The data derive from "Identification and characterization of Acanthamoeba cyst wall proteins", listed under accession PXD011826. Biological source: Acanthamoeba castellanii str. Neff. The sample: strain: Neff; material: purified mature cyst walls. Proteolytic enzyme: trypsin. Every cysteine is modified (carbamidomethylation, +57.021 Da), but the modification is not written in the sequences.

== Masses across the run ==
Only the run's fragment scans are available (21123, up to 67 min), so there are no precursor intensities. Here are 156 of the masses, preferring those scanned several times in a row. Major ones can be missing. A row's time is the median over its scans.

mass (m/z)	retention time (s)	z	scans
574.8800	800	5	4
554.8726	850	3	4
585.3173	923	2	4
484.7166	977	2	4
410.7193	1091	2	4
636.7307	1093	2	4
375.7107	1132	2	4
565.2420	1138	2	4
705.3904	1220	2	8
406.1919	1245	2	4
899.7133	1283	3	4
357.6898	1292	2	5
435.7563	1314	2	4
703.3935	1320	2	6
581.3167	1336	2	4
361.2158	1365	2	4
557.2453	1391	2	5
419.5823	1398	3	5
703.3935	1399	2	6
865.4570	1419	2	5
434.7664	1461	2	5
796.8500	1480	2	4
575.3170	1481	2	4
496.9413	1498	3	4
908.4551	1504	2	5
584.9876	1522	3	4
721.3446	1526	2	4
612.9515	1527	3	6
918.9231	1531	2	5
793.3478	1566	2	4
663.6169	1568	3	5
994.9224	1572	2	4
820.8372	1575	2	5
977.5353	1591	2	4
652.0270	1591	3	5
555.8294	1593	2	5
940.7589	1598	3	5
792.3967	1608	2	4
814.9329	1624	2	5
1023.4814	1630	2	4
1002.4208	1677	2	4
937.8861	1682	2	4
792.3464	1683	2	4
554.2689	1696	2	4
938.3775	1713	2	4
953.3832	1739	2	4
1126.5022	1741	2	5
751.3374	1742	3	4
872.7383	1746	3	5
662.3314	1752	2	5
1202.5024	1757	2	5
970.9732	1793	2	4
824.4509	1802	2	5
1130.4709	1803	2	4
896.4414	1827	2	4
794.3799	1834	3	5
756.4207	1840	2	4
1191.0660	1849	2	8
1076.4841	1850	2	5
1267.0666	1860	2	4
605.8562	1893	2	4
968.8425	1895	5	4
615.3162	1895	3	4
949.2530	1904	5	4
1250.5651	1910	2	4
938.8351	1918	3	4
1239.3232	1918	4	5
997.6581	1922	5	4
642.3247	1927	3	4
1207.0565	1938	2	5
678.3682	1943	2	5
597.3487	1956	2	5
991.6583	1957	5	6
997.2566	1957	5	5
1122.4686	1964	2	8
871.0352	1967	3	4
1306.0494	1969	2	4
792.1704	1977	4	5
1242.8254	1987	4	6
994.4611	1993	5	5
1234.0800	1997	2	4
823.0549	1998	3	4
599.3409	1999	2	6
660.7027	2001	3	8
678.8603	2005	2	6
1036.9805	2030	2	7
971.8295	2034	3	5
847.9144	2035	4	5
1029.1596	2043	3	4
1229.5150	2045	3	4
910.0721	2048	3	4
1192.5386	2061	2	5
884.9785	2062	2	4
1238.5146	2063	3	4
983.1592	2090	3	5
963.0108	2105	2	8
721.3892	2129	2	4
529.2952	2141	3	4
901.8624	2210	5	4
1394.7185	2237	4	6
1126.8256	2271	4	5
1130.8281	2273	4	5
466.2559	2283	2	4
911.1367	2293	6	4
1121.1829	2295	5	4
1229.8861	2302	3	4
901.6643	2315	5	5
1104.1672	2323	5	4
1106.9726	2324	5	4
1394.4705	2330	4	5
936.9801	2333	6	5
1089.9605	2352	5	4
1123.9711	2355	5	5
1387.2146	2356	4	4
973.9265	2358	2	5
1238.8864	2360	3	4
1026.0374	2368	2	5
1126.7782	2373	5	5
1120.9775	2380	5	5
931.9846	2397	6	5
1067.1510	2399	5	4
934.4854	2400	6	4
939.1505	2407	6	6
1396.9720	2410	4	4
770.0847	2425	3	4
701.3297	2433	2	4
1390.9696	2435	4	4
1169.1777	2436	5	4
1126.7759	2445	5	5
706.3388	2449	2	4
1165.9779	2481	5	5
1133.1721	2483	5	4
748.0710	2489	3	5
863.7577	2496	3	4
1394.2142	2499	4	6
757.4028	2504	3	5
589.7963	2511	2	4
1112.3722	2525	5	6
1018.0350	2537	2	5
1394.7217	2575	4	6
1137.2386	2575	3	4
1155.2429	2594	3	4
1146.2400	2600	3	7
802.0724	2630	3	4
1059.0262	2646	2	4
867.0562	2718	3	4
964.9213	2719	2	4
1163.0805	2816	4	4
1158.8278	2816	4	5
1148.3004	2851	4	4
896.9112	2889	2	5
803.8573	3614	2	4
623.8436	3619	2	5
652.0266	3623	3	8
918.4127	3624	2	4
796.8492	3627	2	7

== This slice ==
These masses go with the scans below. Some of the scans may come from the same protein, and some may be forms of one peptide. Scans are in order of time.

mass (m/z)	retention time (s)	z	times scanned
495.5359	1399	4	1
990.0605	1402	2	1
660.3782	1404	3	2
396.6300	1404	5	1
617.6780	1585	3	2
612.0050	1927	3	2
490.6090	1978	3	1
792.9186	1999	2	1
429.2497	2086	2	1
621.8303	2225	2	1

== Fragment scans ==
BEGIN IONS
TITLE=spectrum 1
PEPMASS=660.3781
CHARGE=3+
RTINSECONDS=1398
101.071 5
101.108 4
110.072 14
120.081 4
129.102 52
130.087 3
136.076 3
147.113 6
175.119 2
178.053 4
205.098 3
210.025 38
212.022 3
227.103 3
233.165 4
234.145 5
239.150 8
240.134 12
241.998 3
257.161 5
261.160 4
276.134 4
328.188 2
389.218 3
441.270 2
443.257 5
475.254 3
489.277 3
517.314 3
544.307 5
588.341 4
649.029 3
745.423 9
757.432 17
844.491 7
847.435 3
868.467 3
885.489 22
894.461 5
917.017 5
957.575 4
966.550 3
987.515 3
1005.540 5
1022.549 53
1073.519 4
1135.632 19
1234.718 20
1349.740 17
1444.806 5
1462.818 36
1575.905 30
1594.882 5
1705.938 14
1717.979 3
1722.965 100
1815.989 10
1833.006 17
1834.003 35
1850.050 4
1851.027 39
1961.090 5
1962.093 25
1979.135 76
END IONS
Candidate: KQFIIDVIHQGRPNVSK
P(correct): 99%
Protein: 40S ribosomal protein S24 (ACA1_069330, L8HCS6)
Assigned peaks: 101.071 -> immonium Q, 101.108 -> a(1), 110.072 -> immonium H, 120.081 -> b(2)-H2O(2+), 129.102 -> y(1)-H2O, 130.087 -> y(1)-NH3, 147.113 -> y(1), 233.165 -> int. FI-CO, 234.145 -> y(2), 239.150 -> b(2)-H2O, 240.134 -> b(2)-NH3, 257.161 -> b(2), 261.160 -> int. FI, 276.134 -> int. QF, 328.188 -> int. IDV, 389.218 -> int. QFI, 441.270 -> int. IIDV, 517.314 -> b(4), 544.307 -> y(5), 745.423 -> b(6), 757.432 -> y(7), 844.491 -> b(7), 868.467 -> y(8)-NH3, 885.489 -> y(8), 917.017 -> b(16)(2+), 957.575 -> b(8), 1022.549 -> y(9), 1135.632 -> y(10), 1349.740 -> y(12), 1444.806 -> y(13)-H2O, 1462.818 -> y(13), 1575.905 -> y(14), 1705.938 -> y(15)-NH3, 1722.965 -> y(15), 1815.989 -> b(16)-NH3, 1833.006 -> b(16), 1834.003 -> y(16)-NH3, 1851.027 -> y(16)

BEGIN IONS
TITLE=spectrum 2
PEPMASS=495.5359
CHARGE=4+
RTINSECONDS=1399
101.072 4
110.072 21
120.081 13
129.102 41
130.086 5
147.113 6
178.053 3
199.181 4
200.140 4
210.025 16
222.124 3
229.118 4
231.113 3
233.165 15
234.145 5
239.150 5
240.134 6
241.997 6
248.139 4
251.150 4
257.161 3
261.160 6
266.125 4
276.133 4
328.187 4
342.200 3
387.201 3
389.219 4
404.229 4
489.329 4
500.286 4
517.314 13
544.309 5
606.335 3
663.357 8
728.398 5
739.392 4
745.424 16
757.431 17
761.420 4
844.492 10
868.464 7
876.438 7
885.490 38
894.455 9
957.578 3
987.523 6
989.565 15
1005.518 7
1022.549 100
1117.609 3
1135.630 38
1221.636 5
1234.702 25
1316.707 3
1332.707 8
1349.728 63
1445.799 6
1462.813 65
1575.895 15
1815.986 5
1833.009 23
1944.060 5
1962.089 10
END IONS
Same neutral mass as scan 1, in a different charge state and at about the same time. Shared peaks include scan 1's y(5), y(7), y(8), y(9), y(10), y(12), y(13) and y(14).
Candidate: KQFIIDVIHQGRPNVSK
P(correct): 99%
Protein: 40S ribosomal protein S24 (ACA1_069330, L8HCS6)
Assigned peaks: 101.072 -> immonium Q, 110.072 -> immonium H, 120.081 -> b(2)-H2O(2+), 129.102 -> y(1)-H2O, 130.086 -> y(1)-NH3, 147.113 -> y(1), 229.118 -> int. ID, 233.165 -> int. FI-CO, 234.145 -> y(2), 239.150 -> b(2)-H2O, 240.134 -> b(2)-NH3, 248.139 -> int. QF-CO, 251.150 -> int. IH, 257.161 -> b(2), 261.160 -> int. FI, 266.125 -> int. HQ, 276.133 -> int. QF, 328.187 -> int. IDV, 342.200 -> int. IID, 387.201 -> b(3)-NH3, 389.219 -> int. QFI, 404.229 -> b(3), 500.286 -> b(4)-NH3, 517.314 -> b(4), 544.309 -> y(5), 728.398 -> b(6)-NH3, 745.424 -> b(6), 757.431 -> y(7), 844.492 -> b(7), 868.464 -> y(8)-NH3, 885.490 -> y(8), 957.578 -> b(8), 1005.518 -> y(9)-NH3, 1022.549 -> y(9), 1135.630 -> y(10), 1234.702 -> y(11), 1332.707 -> y(12)-NH3, 1349.728 -> y(12), 1445.799 -> y(13)-NH3, 1462.813 -> y(13), 1575.895 -> y(14), 1815.986 -> b(16)-NH3, 1833.009 -> b(16)

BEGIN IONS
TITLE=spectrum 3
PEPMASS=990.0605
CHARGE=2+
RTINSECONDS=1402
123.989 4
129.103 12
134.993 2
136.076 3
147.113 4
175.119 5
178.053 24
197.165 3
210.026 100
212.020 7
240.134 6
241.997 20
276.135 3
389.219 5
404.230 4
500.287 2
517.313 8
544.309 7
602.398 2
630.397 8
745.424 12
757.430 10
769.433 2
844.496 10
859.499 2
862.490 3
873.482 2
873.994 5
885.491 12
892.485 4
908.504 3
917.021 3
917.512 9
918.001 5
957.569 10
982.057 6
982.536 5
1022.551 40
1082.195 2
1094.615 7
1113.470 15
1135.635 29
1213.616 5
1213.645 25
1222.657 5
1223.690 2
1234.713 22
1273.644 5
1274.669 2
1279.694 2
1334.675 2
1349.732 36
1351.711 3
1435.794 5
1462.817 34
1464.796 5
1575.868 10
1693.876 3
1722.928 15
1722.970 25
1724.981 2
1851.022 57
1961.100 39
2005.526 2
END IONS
The same neutral mass as scan 1, in a different charge state and at about the same time. Recurring here: scan 1's y(7), y(8), y(9), y(10), y(12), y(13), y(15) and y(16).
Candidate: KQFIIDVIHQGRPNVSK
P(correct): 99%
Protein: 40S ribosomal protein S24 (ACA1_069330, L8HCS6)
Assigned peaks: 129.103 -> y(1)-H2O, 147.113 -> y(1), 240.134 -> b(2)-NH3, 276.135 -> int. QF, 389.219 -> int. QFI, 404.230 -> b(3), 500.287 -> b(4)-NH3, 517.313 -> b(4), 544.309 -> y(5), 602.398 -> a(5), 630.397 -> b(5), 745.424 -> b(6), 757.430 -> y(7), 844.496 -> b(7), 873.482 -> b(15)(2+), 885.491 -> y(8), 908.504 -> b(16)-NH3(2+), 917.021 -> b(16)(2+), 917.512 -> y(16)-NH3(2+), 957.569 -> b(8), 1022.551 -> y(9), 1135.635 -> y(10), 1234.713 -> y(11), 1349.732 -> y(12), 1462.817 -> y(13), 1722.970 -> y(15), 1851.022 -> y(16)

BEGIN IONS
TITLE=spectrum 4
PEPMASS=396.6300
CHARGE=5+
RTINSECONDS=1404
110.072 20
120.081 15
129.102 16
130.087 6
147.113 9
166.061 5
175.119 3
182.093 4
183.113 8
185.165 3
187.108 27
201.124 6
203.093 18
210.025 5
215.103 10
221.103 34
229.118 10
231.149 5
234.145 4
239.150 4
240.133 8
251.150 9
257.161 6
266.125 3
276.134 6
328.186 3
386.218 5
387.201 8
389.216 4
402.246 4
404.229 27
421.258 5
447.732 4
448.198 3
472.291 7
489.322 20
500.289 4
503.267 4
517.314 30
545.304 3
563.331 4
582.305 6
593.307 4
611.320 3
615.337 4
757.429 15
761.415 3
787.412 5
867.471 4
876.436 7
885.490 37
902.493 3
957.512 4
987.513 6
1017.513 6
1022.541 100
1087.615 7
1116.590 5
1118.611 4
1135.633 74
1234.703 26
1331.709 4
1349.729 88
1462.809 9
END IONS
Same neutral mass as scan 2, at another charge and at about the same time. Shared peaks include that scan's y(2), y(7), y(8), y(9), y(10), y(11), y(12) and y(13).
Candidate: KQFIIDVIHQGRPNVSK
P(correct): 99%
Protein: 40S ribosomal protein S24 (ACA1_069330, L8HCS6)
Assigned peaks: 110.072 -> immonium H, 120.081 -> b(2)-H2O(2+), 129.102 -> y(1)-H2O, 130.087 -> y(1)-NH3, 147.113 -> y(1), 187.108 -> int. VS, 201.124 -> int. ID-CO, 215.103 -> int. DV, 229.118 -> int. ID, 234.145 -> y(2), 239.150 -> b(2)-H2O, 240.133 -> b(2)-NH3, 251.150 -> int. IH, 257.161 -> b(2), 266.125 -> int. HQ, 276.134 -> int. QF, 328.186 -> int. IDV, 386.218 -> b(3)-H2O, 387.201 -> b(3)-NH3, 389.216 -> int. QFI, 404.229 -> b(3), 489.322 -> a(4), 500.289 -> b(4)-NH3, 503.267 -> y(9)-NH3(2+), 517.314 -> b(4), 757.429 -> y(7), 885.490 -> y(8), 1022.541 -> y(9), 1118.611 -> y(10)-NH3, 1135.633 -> y(10), 1234.703 -> y(11), 1331.709 -> y(12)-H2O, 1349.729 -> y(12), 1462.809 -> y(13)

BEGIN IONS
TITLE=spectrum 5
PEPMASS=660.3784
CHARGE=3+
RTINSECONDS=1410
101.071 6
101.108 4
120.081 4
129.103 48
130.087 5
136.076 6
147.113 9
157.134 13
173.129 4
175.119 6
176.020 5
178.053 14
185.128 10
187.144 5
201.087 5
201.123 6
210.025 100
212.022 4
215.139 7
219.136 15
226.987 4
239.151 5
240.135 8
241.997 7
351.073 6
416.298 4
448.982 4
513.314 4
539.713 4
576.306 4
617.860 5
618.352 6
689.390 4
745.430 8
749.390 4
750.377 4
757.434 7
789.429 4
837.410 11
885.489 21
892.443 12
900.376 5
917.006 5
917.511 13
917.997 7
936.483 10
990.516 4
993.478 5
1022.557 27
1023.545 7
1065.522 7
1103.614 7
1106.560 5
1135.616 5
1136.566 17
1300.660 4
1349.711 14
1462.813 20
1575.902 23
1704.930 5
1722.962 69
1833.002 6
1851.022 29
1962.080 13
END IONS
Same neutral mass as scan 4, in a different charge state and at about the same time. Recurring here: that scan's y(1), y(7), y(8), y(9), y(10), y(12) and y(13).
Candidate: KQFIIDVIHQGRPNVSK
P(correct): 99%
Protein: 40S ribosomal protein S24 (ACA1_069330, L8HCS6)
Assigned peaks: 101.071 -> immonium Q, 101.108 -> a(1), 120.081 -> b(2)-H2O(2+), 129.103 -> y(1)-H2O, 130.087 -> y(1)-NH3, 147.113 -> y(1), 239.151 -> b(2)-H2O, 240.135 -> b(2)-NH3, 617.860 -> y(11)(2+), 745.430 -> b(6), 757.434 -> y(7), 885.489 -> y(8), 917.006 -> b(16)(2+), 917.511 -> y(16)-NH3(2+), 1022.557 -> y(9), 1135.616 -> y(10), 1349.711 -> y(12), 1462.813 -> y(13), 1575.902 -> y(14), 1704.930 -> y(15)-H2O, 1722.962 -> y(15), 1833.002 -> b(16), 1851.022 -> y(16)

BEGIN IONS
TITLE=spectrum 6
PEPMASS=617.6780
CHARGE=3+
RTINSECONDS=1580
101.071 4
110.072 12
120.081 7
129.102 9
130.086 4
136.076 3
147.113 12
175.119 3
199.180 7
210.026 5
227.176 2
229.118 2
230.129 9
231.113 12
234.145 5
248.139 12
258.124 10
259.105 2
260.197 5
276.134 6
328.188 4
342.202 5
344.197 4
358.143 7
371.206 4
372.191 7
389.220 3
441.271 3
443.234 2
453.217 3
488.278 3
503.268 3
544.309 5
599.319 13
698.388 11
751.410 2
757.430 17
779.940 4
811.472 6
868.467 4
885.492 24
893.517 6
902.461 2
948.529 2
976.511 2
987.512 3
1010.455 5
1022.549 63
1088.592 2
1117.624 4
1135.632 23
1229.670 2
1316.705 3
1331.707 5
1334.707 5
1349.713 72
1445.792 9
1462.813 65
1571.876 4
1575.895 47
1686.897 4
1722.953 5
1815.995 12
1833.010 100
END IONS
Compared with scan 3, this peptide measures about 128.09 Da lighter. Shared peaks include that scan's y(1), y(5), y(7), y(8), y(9), y(10), y(13) and y(15). Moved by the same mass: scan 3's b(3) to 276.134 (b(2) here), b(4) to 389.220 (b(3) here).
Candidate: QFIIDVIHQGRPNVSK
P(correct): 99%
Protein: 40S ribosomal protein S24 (ACA1_069330, L8HCS6)
Assigned peaks: 101.071 -> a(1), 110.072 -> immonium H, 120.081 -> immonium F, 129.102 -> y(1)-H2O, 130.086 -> y(1)-NH3, 147.113 -> y(1), 199.180 -> int. II-CO, 227.176 -> int. II, 229.118 -> int. ID, 234.145 -> y(2), 248.139 -> a(2), 258.124 -> b(2)-H2O, 259.105 -> b(2)-NH3, 276.134 -> b(2), 328.188 -> int. IDV, 342.202 -> int. IID, 371.206 -> b(3)-H2O, 372.191 -> b(3)-NH3, 389.220 -> b(3), 441.271 -> int. IIDV, 488.278 -> y(13)(3+), 503.268 -> y(9)-NH3(2+), 544.309 -> y(5), 599.319 -> b(5)-H2O, 698.388 -> b(6)-H2O, 757.430 -> y(7), 779.940 -> y(14)-NH3(2+), 811.472 -> b(7)-H2O, 868.467 -> y(8)-NH3, 885.492 -> y(8), 948.529 -> b(8)-H2O, 1022.549 -> y(9), 1117.624 -> y(10)-H2O, 1135.632 -> y(10), 1331.707 -> y(12)-H2O, 1445.792 -> y(13)-NH3, 1462.813 -> y(13), 1575.895 -> y(14), 1686.897 -> b(15)-H2O, 1722.953 -> y(15)

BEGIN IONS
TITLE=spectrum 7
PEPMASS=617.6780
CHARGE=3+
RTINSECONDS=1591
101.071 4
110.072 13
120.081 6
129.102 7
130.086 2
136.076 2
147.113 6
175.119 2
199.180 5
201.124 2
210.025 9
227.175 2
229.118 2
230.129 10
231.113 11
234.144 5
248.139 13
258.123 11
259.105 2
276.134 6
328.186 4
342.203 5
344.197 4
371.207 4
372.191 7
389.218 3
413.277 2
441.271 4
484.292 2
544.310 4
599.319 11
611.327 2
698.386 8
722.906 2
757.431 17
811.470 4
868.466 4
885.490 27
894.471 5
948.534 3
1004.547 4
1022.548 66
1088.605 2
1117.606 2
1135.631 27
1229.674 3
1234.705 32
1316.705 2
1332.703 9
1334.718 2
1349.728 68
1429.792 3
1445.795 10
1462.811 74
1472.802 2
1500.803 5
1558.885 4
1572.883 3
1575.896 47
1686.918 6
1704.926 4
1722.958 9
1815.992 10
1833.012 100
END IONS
Same precursor as scan 6 and at about the same time. The peaks in common include that scan's y(5), y(7), y(8), y(9), y(10), y(13), y(14) and y(15).
Candidate: QFIIDVIHQGRPNVSK
P(correct): 99%
Protein: 40S ribosomal protein S24 (ACA1_069330, L8HCS6)
Assigned peaks: 101.071 -> a(1), 110.072 -> immonium H, 120.081 -> immonium F, 129.102 -> y(1)-H2O, 130.086 -> y(1)-NH3, 147.113 -> y(1), 199.180 -> int. II-CO, 201.124 -> int. ID-CO, 227.175 -> int. II, 229.118 -> int. ID, 234.144 -> y(2), 248.139 -> a(2), 258.123 -> b(2)-H2O, 259.105 -> b(2)-NH3, 276.134 -> b(2), 328.186 -> int. IDV, 342.203 -> int. IID, 371.207 -> b(3)-H2O, 372.191 -> b(3)-NH3, 389.218 -> b(3), 441.271 -> int. IIDV, 484.292 -> b(4)-H2O, 544.310 -> y(5), 599.319 -> b(5)-H2O, 698.386 -> b(6)-H2O, 722.906 -> y(13)-H2O(2+), 757.431 -> y(7), 811.470 -> b(7)-H2O, 868.466 -> y(8)-NH3, 885.490 -> y(8), 948.534 -> b(8)-H2O, 1004.547 -> y(9)-H2O, 1022.548 -> y(9), 1135.631 -> y(10), 1234.705 -> y(11), 1332.703 -> y(12)-NH3, 1349.728 -> y(12), 1445.795 -> y(13)-NH3, 1462.811 -> y(13), 1500.803 -> b(13)-H2O, 1575.896 -> y(14), 1686.918 -> b(15)-H2O, 1704.926 -> b(15), 1722.958 -> y(15)

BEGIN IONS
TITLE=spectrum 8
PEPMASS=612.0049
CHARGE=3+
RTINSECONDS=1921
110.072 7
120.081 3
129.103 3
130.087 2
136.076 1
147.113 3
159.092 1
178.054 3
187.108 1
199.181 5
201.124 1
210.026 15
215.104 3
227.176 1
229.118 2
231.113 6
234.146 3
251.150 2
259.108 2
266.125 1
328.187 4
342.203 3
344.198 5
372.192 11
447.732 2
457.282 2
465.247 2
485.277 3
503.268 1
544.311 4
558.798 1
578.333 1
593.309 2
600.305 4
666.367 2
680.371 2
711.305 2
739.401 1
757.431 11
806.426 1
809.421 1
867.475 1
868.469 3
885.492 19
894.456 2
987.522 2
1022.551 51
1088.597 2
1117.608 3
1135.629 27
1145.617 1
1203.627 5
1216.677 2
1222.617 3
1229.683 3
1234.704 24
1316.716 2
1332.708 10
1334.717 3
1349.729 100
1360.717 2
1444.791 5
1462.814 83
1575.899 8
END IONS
Relative to scan 6, the neutral mass is about 17.02 Da lighter. Recurring here: that scan's y(2), y(5), y(7), y(8), y(9), y(10), y(13) and y(14). Moved by the same mass: that scan's b(2) to 259.108, b(3) to 372.192.
Candidate: (-17.03)-QFIIDVIHQGRPNVSK
P(correct): 99%
Protein: 40S ribosomal protein S24 (ACA1_069330, L8HCS6)
Assigned peaks: 110.072 -> immonium H, 120.081 -> immonium F, 129.103 -> y(1)-H2O, 130.087 -> y(1)-NH3, 147.113 -> y(1), 187.108 -> int. VS, 199.181 -> int. II-CO, 201.124 -> int. ID-CO, 215.104 -> int. DV, 227.176 -> int. II, 229.118 -> int. ID, 231.113 -> a(2), 234.146 -> y(2), 251.150 -> int. IH, 259.108 -> b(2), 266.125 -> int. HQ, 328.187 -> int. IDV, 342.203 -> int. IID, 344.198 -> a(3), 372.192 -> b(3), 457.282 -> a(4), 465.247 -> int. DVIH, 485.277 -> b(4), 503.268 -> y(9)-NH3(2+), 544.311 -> y(5), 558.798 -> b(10)-H2O(2+), 600.305 -> b(5), 666.367 -> y(12)-H2O(2+), 757.431 -> y(7), 867.475 -> y(8)-H2O, 868.469 -> y(8)-NH3, 885.492 -> y(8), 1022.551 -> y(9), 1135.629 -> y(10), 1234.704 -> y(11), 1332.708 -> y(12)-NH3, 1349.729 -> y(12), 1462.814 -> y(13), 1575.899 -> y(14)

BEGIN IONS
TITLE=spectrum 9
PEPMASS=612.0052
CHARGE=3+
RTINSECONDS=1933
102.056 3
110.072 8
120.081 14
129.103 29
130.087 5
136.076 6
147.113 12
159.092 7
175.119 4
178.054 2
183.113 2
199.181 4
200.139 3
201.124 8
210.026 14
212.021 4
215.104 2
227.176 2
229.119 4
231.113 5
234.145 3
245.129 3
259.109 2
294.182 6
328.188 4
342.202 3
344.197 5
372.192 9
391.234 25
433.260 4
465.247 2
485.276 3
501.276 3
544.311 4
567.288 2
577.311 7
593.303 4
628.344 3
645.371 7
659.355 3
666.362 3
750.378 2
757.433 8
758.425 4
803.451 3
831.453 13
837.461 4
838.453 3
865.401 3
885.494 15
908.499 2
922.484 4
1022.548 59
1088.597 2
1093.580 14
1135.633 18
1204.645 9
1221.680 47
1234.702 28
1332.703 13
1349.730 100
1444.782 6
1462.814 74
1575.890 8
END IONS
The same precursor as scan 8 and at about the same time. The peaks in common include scan 8's y(7), y(8), y(9), y(10), y(11), y(12), y(13) and y(14).
Candidate: (-17.03)-QFIIDVIHQGRPNVSK
P(correct): 99%
Protein: 40S ribosomal protein S24 (ACA1_069330, L8HCS6)
Assigned peaks: 110.072 -> immonium H, 120.081 -> immonium F, 129.103 -> y(1)-H2O, 130.087 -> y(1)-NH3, 147.113 -> y(1), 199.181 -> int. II-CO, 201.124 -> int. ID-CO, 215.104 -> int. DV, 227.176 -> int. II, 229.119 -> int. ID, 231.113 -> a(2), 234.145 -> y(2), 259.109 -> b(2), 328.188 -> int. IDV, 342.202 -> int. IID, 344.197 -> a(3), 372.192 -> b(3), 465.247 -> int. DVIH, 485.276 -> b(4), 544.311 -> y(5), 666.362 -> y(12)-H2O(2+), 757.433 -> y(7), 885.494 -> y(8), 1022.548 -> y(9), 1135.633 -> y(10), 1234.702 -> y(11), 1332.703 -> y(12)-NH3, 1349.730 -> y(12), 1462.814 -> y(13), 1575.890 -> y(14)

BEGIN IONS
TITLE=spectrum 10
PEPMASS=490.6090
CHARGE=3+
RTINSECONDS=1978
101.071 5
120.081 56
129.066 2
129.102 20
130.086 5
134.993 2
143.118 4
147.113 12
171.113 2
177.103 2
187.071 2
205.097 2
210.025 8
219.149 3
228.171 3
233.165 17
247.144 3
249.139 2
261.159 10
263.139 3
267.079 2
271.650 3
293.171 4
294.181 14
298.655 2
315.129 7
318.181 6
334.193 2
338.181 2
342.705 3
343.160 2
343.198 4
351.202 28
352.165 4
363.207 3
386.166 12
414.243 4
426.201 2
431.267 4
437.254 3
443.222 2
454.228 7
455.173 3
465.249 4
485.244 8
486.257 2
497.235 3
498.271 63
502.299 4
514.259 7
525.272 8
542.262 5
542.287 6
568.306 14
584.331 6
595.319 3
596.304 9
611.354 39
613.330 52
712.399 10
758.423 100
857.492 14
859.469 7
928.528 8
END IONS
Candidate: VKDAQAVFLFGFK
P(correct): 99%
Protein: 40S ribosomal protein S24 (ACA1_069330, L8HCS6)
Assigned peaks: 101.071 -> immonium Q, 120.081 -> immonium F, 129.102 -> y(1)-H2O, 130.086 -> y(1)-NH3, 143.118 -> int. AV-CO, 147.113 -> y(1), 171.113 -> int. AV, 177.103 -> int. FG-CO, 187.071 -> int. DA, 205.097 -> int. FG, 219.149 -> int. VF-CO, 228.171 -> b(2), 233.165 -> int. FL-CO, 247.144 -> int. VF, 261.159 -> int. FL, 263.139 -> b(5)-NH3(2+), 271.650 -> b(5)(2+), 294.181 -> y(2), 298.655 -> b(6)-NH3(2+), 315.129 -> int. DAQ, 318.181 -> int. AVF, 343.198 -> b(3), 351.202 -> y(3), 352.165 -> int. FGF, 386.166 -> int. DAQA, 431.267 -> int. AVFL, 443.222 -> int. KDAQ, 465.249 -> int. FLFG, 498.271 -> y(4), 525.272 -> b(5)-NH3, 595.319 -> b(6)-H2O, 596.304 -> b(6)-NH3, 611.354 -> y(5), 613.330 -> b(6), 712.399 -> b(7), 758.423 -> y(6), 857.492 -> y(7), 859.469 -> b(8), 928.528 -> y(8)

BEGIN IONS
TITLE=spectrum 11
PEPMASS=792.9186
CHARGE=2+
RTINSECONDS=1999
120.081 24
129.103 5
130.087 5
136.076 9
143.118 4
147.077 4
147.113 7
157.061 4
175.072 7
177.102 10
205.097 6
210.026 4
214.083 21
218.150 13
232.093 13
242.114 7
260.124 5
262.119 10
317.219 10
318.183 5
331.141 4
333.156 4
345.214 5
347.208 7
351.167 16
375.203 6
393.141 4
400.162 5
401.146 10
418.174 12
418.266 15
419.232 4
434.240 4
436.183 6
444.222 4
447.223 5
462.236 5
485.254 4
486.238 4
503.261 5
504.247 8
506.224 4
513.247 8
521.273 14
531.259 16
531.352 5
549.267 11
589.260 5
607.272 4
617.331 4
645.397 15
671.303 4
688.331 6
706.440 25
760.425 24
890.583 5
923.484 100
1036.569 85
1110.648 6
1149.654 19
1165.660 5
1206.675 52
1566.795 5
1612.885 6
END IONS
Candidate: SSGFGLIYDNLTVAK
P(correct): 99%
Protein: 40S ribosomal protein S24 (ACA1_069330, L8HCS6)
Assigned peaks: 120.081 -> immonium F, 129.103 -> y(1)-H2O, 130.087 -> y(1)-NH3, 136.076 -> immonium Y, 147.077 -> a(2), 147.113 -> y(1), 157.061 -> b(2)-H2O, 175.072 -> b(2), 177.102 -> int. GF-CO, 205.097 -> int. GF, 214.083 -> b(3)-H2O, 218.150 -> y(2), 232.093 -> b(3), 262.119 -> int. GFG, 317.219 -> y(3), 318.183 -> int. FGL, 375.203 -> int. GFGL, 393.141 -> int. YDN, 418.174 -> b(5)-H2O, 418.266 -> y(4), 436.183 -> b(5), 506.224 -> int. IYDN, 521.273 -> a(6), 531.259 -> b(6)-H2O, 531.352 -> y(5), 549.267 -> b(6), 645.397 -> y(6), 760.425 -> y(7), 923.484 -> y(8), 1036.569 -> y(9), 1149.654 -> y(10), 1206.675 -> y(11)
Looks chimeric with: TTGIVLDSGDGVTHTVPIYEGYALPHAILR, charge 4, m/z 792.17; its peaks: 260.124 -> b(3), 706.440 -> y(6), 1110.648 -> y(10), 1612.885 -> y(14)

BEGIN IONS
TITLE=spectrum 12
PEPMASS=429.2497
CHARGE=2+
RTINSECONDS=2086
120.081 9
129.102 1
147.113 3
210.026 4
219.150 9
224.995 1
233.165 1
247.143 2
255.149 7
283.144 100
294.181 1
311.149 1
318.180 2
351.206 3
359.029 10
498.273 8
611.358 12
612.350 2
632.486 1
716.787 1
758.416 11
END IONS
Compared with scan 10, this peptide measures about 612.32 Da lighter. Recurring here: scan 10's y(1), y(2), y(3), y(4), y(5) and y(6). Moved by the same mass: that scan's b(8) to 247.143 (b(2) here).
Candidate: VFLFGFK
P(correct): 99%
Protein: 40S ribosomal protein S24 (ACA1_069330, L8HCS6)
Assigned peaks: 120.081 -> immonium F, 129.102 -> y(1)-H2O, 147.113 -> y(1), 219.150 -> a(2), 247.143 -> b(2), 294.181 -> y(2), 318.180 -> int. LFG, 351.206 -> y(3), 498.273 -> y(4), 611.358 -> y(5), 758.416 -> y(6)

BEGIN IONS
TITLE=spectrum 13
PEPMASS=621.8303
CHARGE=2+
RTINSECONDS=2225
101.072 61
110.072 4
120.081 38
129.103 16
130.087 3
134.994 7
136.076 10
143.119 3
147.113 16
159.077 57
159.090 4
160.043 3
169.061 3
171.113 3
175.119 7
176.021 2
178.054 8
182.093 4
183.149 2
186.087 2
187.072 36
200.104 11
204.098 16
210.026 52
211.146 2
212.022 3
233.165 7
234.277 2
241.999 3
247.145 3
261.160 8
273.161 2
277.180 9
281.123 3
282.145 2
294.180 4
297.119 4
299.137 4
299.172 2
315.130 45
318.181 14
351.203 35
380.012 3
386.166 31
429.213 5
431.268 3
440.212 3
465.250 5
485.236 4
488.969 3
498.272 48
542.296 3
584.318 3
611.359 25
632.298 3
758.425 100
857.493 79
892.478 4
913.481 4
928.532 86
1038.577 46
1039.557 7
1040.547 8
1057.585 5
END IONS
Against scan 10, the neutral mass is about 227.16 Da lighter. Shared peaks include scan 10's y(1), y(2), y(3), y(4), y(5), y(6), y(7) and y(8). Moved by the same mass: that scan's b(6) to 386.166 (b(4) here), b(7) to 485.236 (b(5) here), b(8) to 632.298 (b(6) here).
Candidate: DAQAVFLFGFK
P(correct): 99%
Protein: 40S ribosomal protein S24 (ACA1_069330, L8HCS6)
Assigned peaks: 101.072 -> immonium Q, 120.081 -> immonium F, 129.103 -> y(1)-H2O, 130.087 -> y(1)-NH3, 143.119 -> int. AV-CO, 147.113 -> y(1), 159.077 -> a(2), 169.061 -> b(2)-H2O, 171.113 -> int. AV, 187.072 -> b(2), 200.104 -> int. AQ, 233.165 -> int. FL-CO, 247.145 -> int. VF, 261.160 -> int. FL, 294.180 -> y(2), 297.119 -> b(3)-H2O, 299.172 -> int. QAV, 315.130 -> b(3), 318.181 -> int. AVF, 351.203 -> y(3), 386.166 -> b(4), 431.268 -> int. AVFL, 465.250 -> int. FLFG, 485.236 -> b(5), 498.272 -> y(4), 611.359 -> y(5), 632.298 -> b(6), 758.425 -> y(6), 857.493 -> y(7), 928.532 -> y(8), 1039.557 -> y(9)-NH3

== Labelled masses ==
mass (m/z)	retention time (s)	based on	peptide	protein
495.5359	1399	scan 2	KQFIIDVIHQGRPNVSK	40S ribosomal protein S24 (L8HCS6)
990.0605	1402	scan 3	KQFIIDVIHQGRPNVSK	40S ribosomal protein S24 (L8HCS6)
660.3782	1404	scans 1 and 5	KQFIIDVIHQGRPNVSK	40S ribosomal protein S24 (L8HCS6)
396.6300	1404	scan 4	KQFIIDVIHQGRPNVSK	40S ribosomal protein S24 (L8HCS6)
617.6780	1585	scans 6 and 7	QFIIDVIHQGRPNVSK	40S ribosomal protein S24 (L8HCS6)
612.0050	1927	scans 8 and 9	(-17.03)-QFIIDVIHQGRPNVSK	40S ribosomal protein S24 (L8HCS6)
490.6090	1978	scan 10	VKDAQAVFLFGFK	40S ribosomal protein S24 (L8HCS6)
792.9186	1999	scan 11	SSGFGLIYDNLTVAK	40S ribosomal protein S24 (L8HCS6)
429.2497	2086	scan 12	VFLFGFK	40S ribosomal protein S24 (L8HCS6)
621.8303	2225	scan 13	DAQAVFLFGFK	40S ribosomal protein S24 (L8HCS6)

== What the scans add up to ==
- Scans 1, 2, 3, 4, 5, 6, 7, 8, 9, 10, 11, 12 and 13: 6 peptides of 40S ribosomal protein S24 (ACA1_069330, L8HCS6). These scans cover residues 20-36, 49-61 and 69-83 of its 130 residues.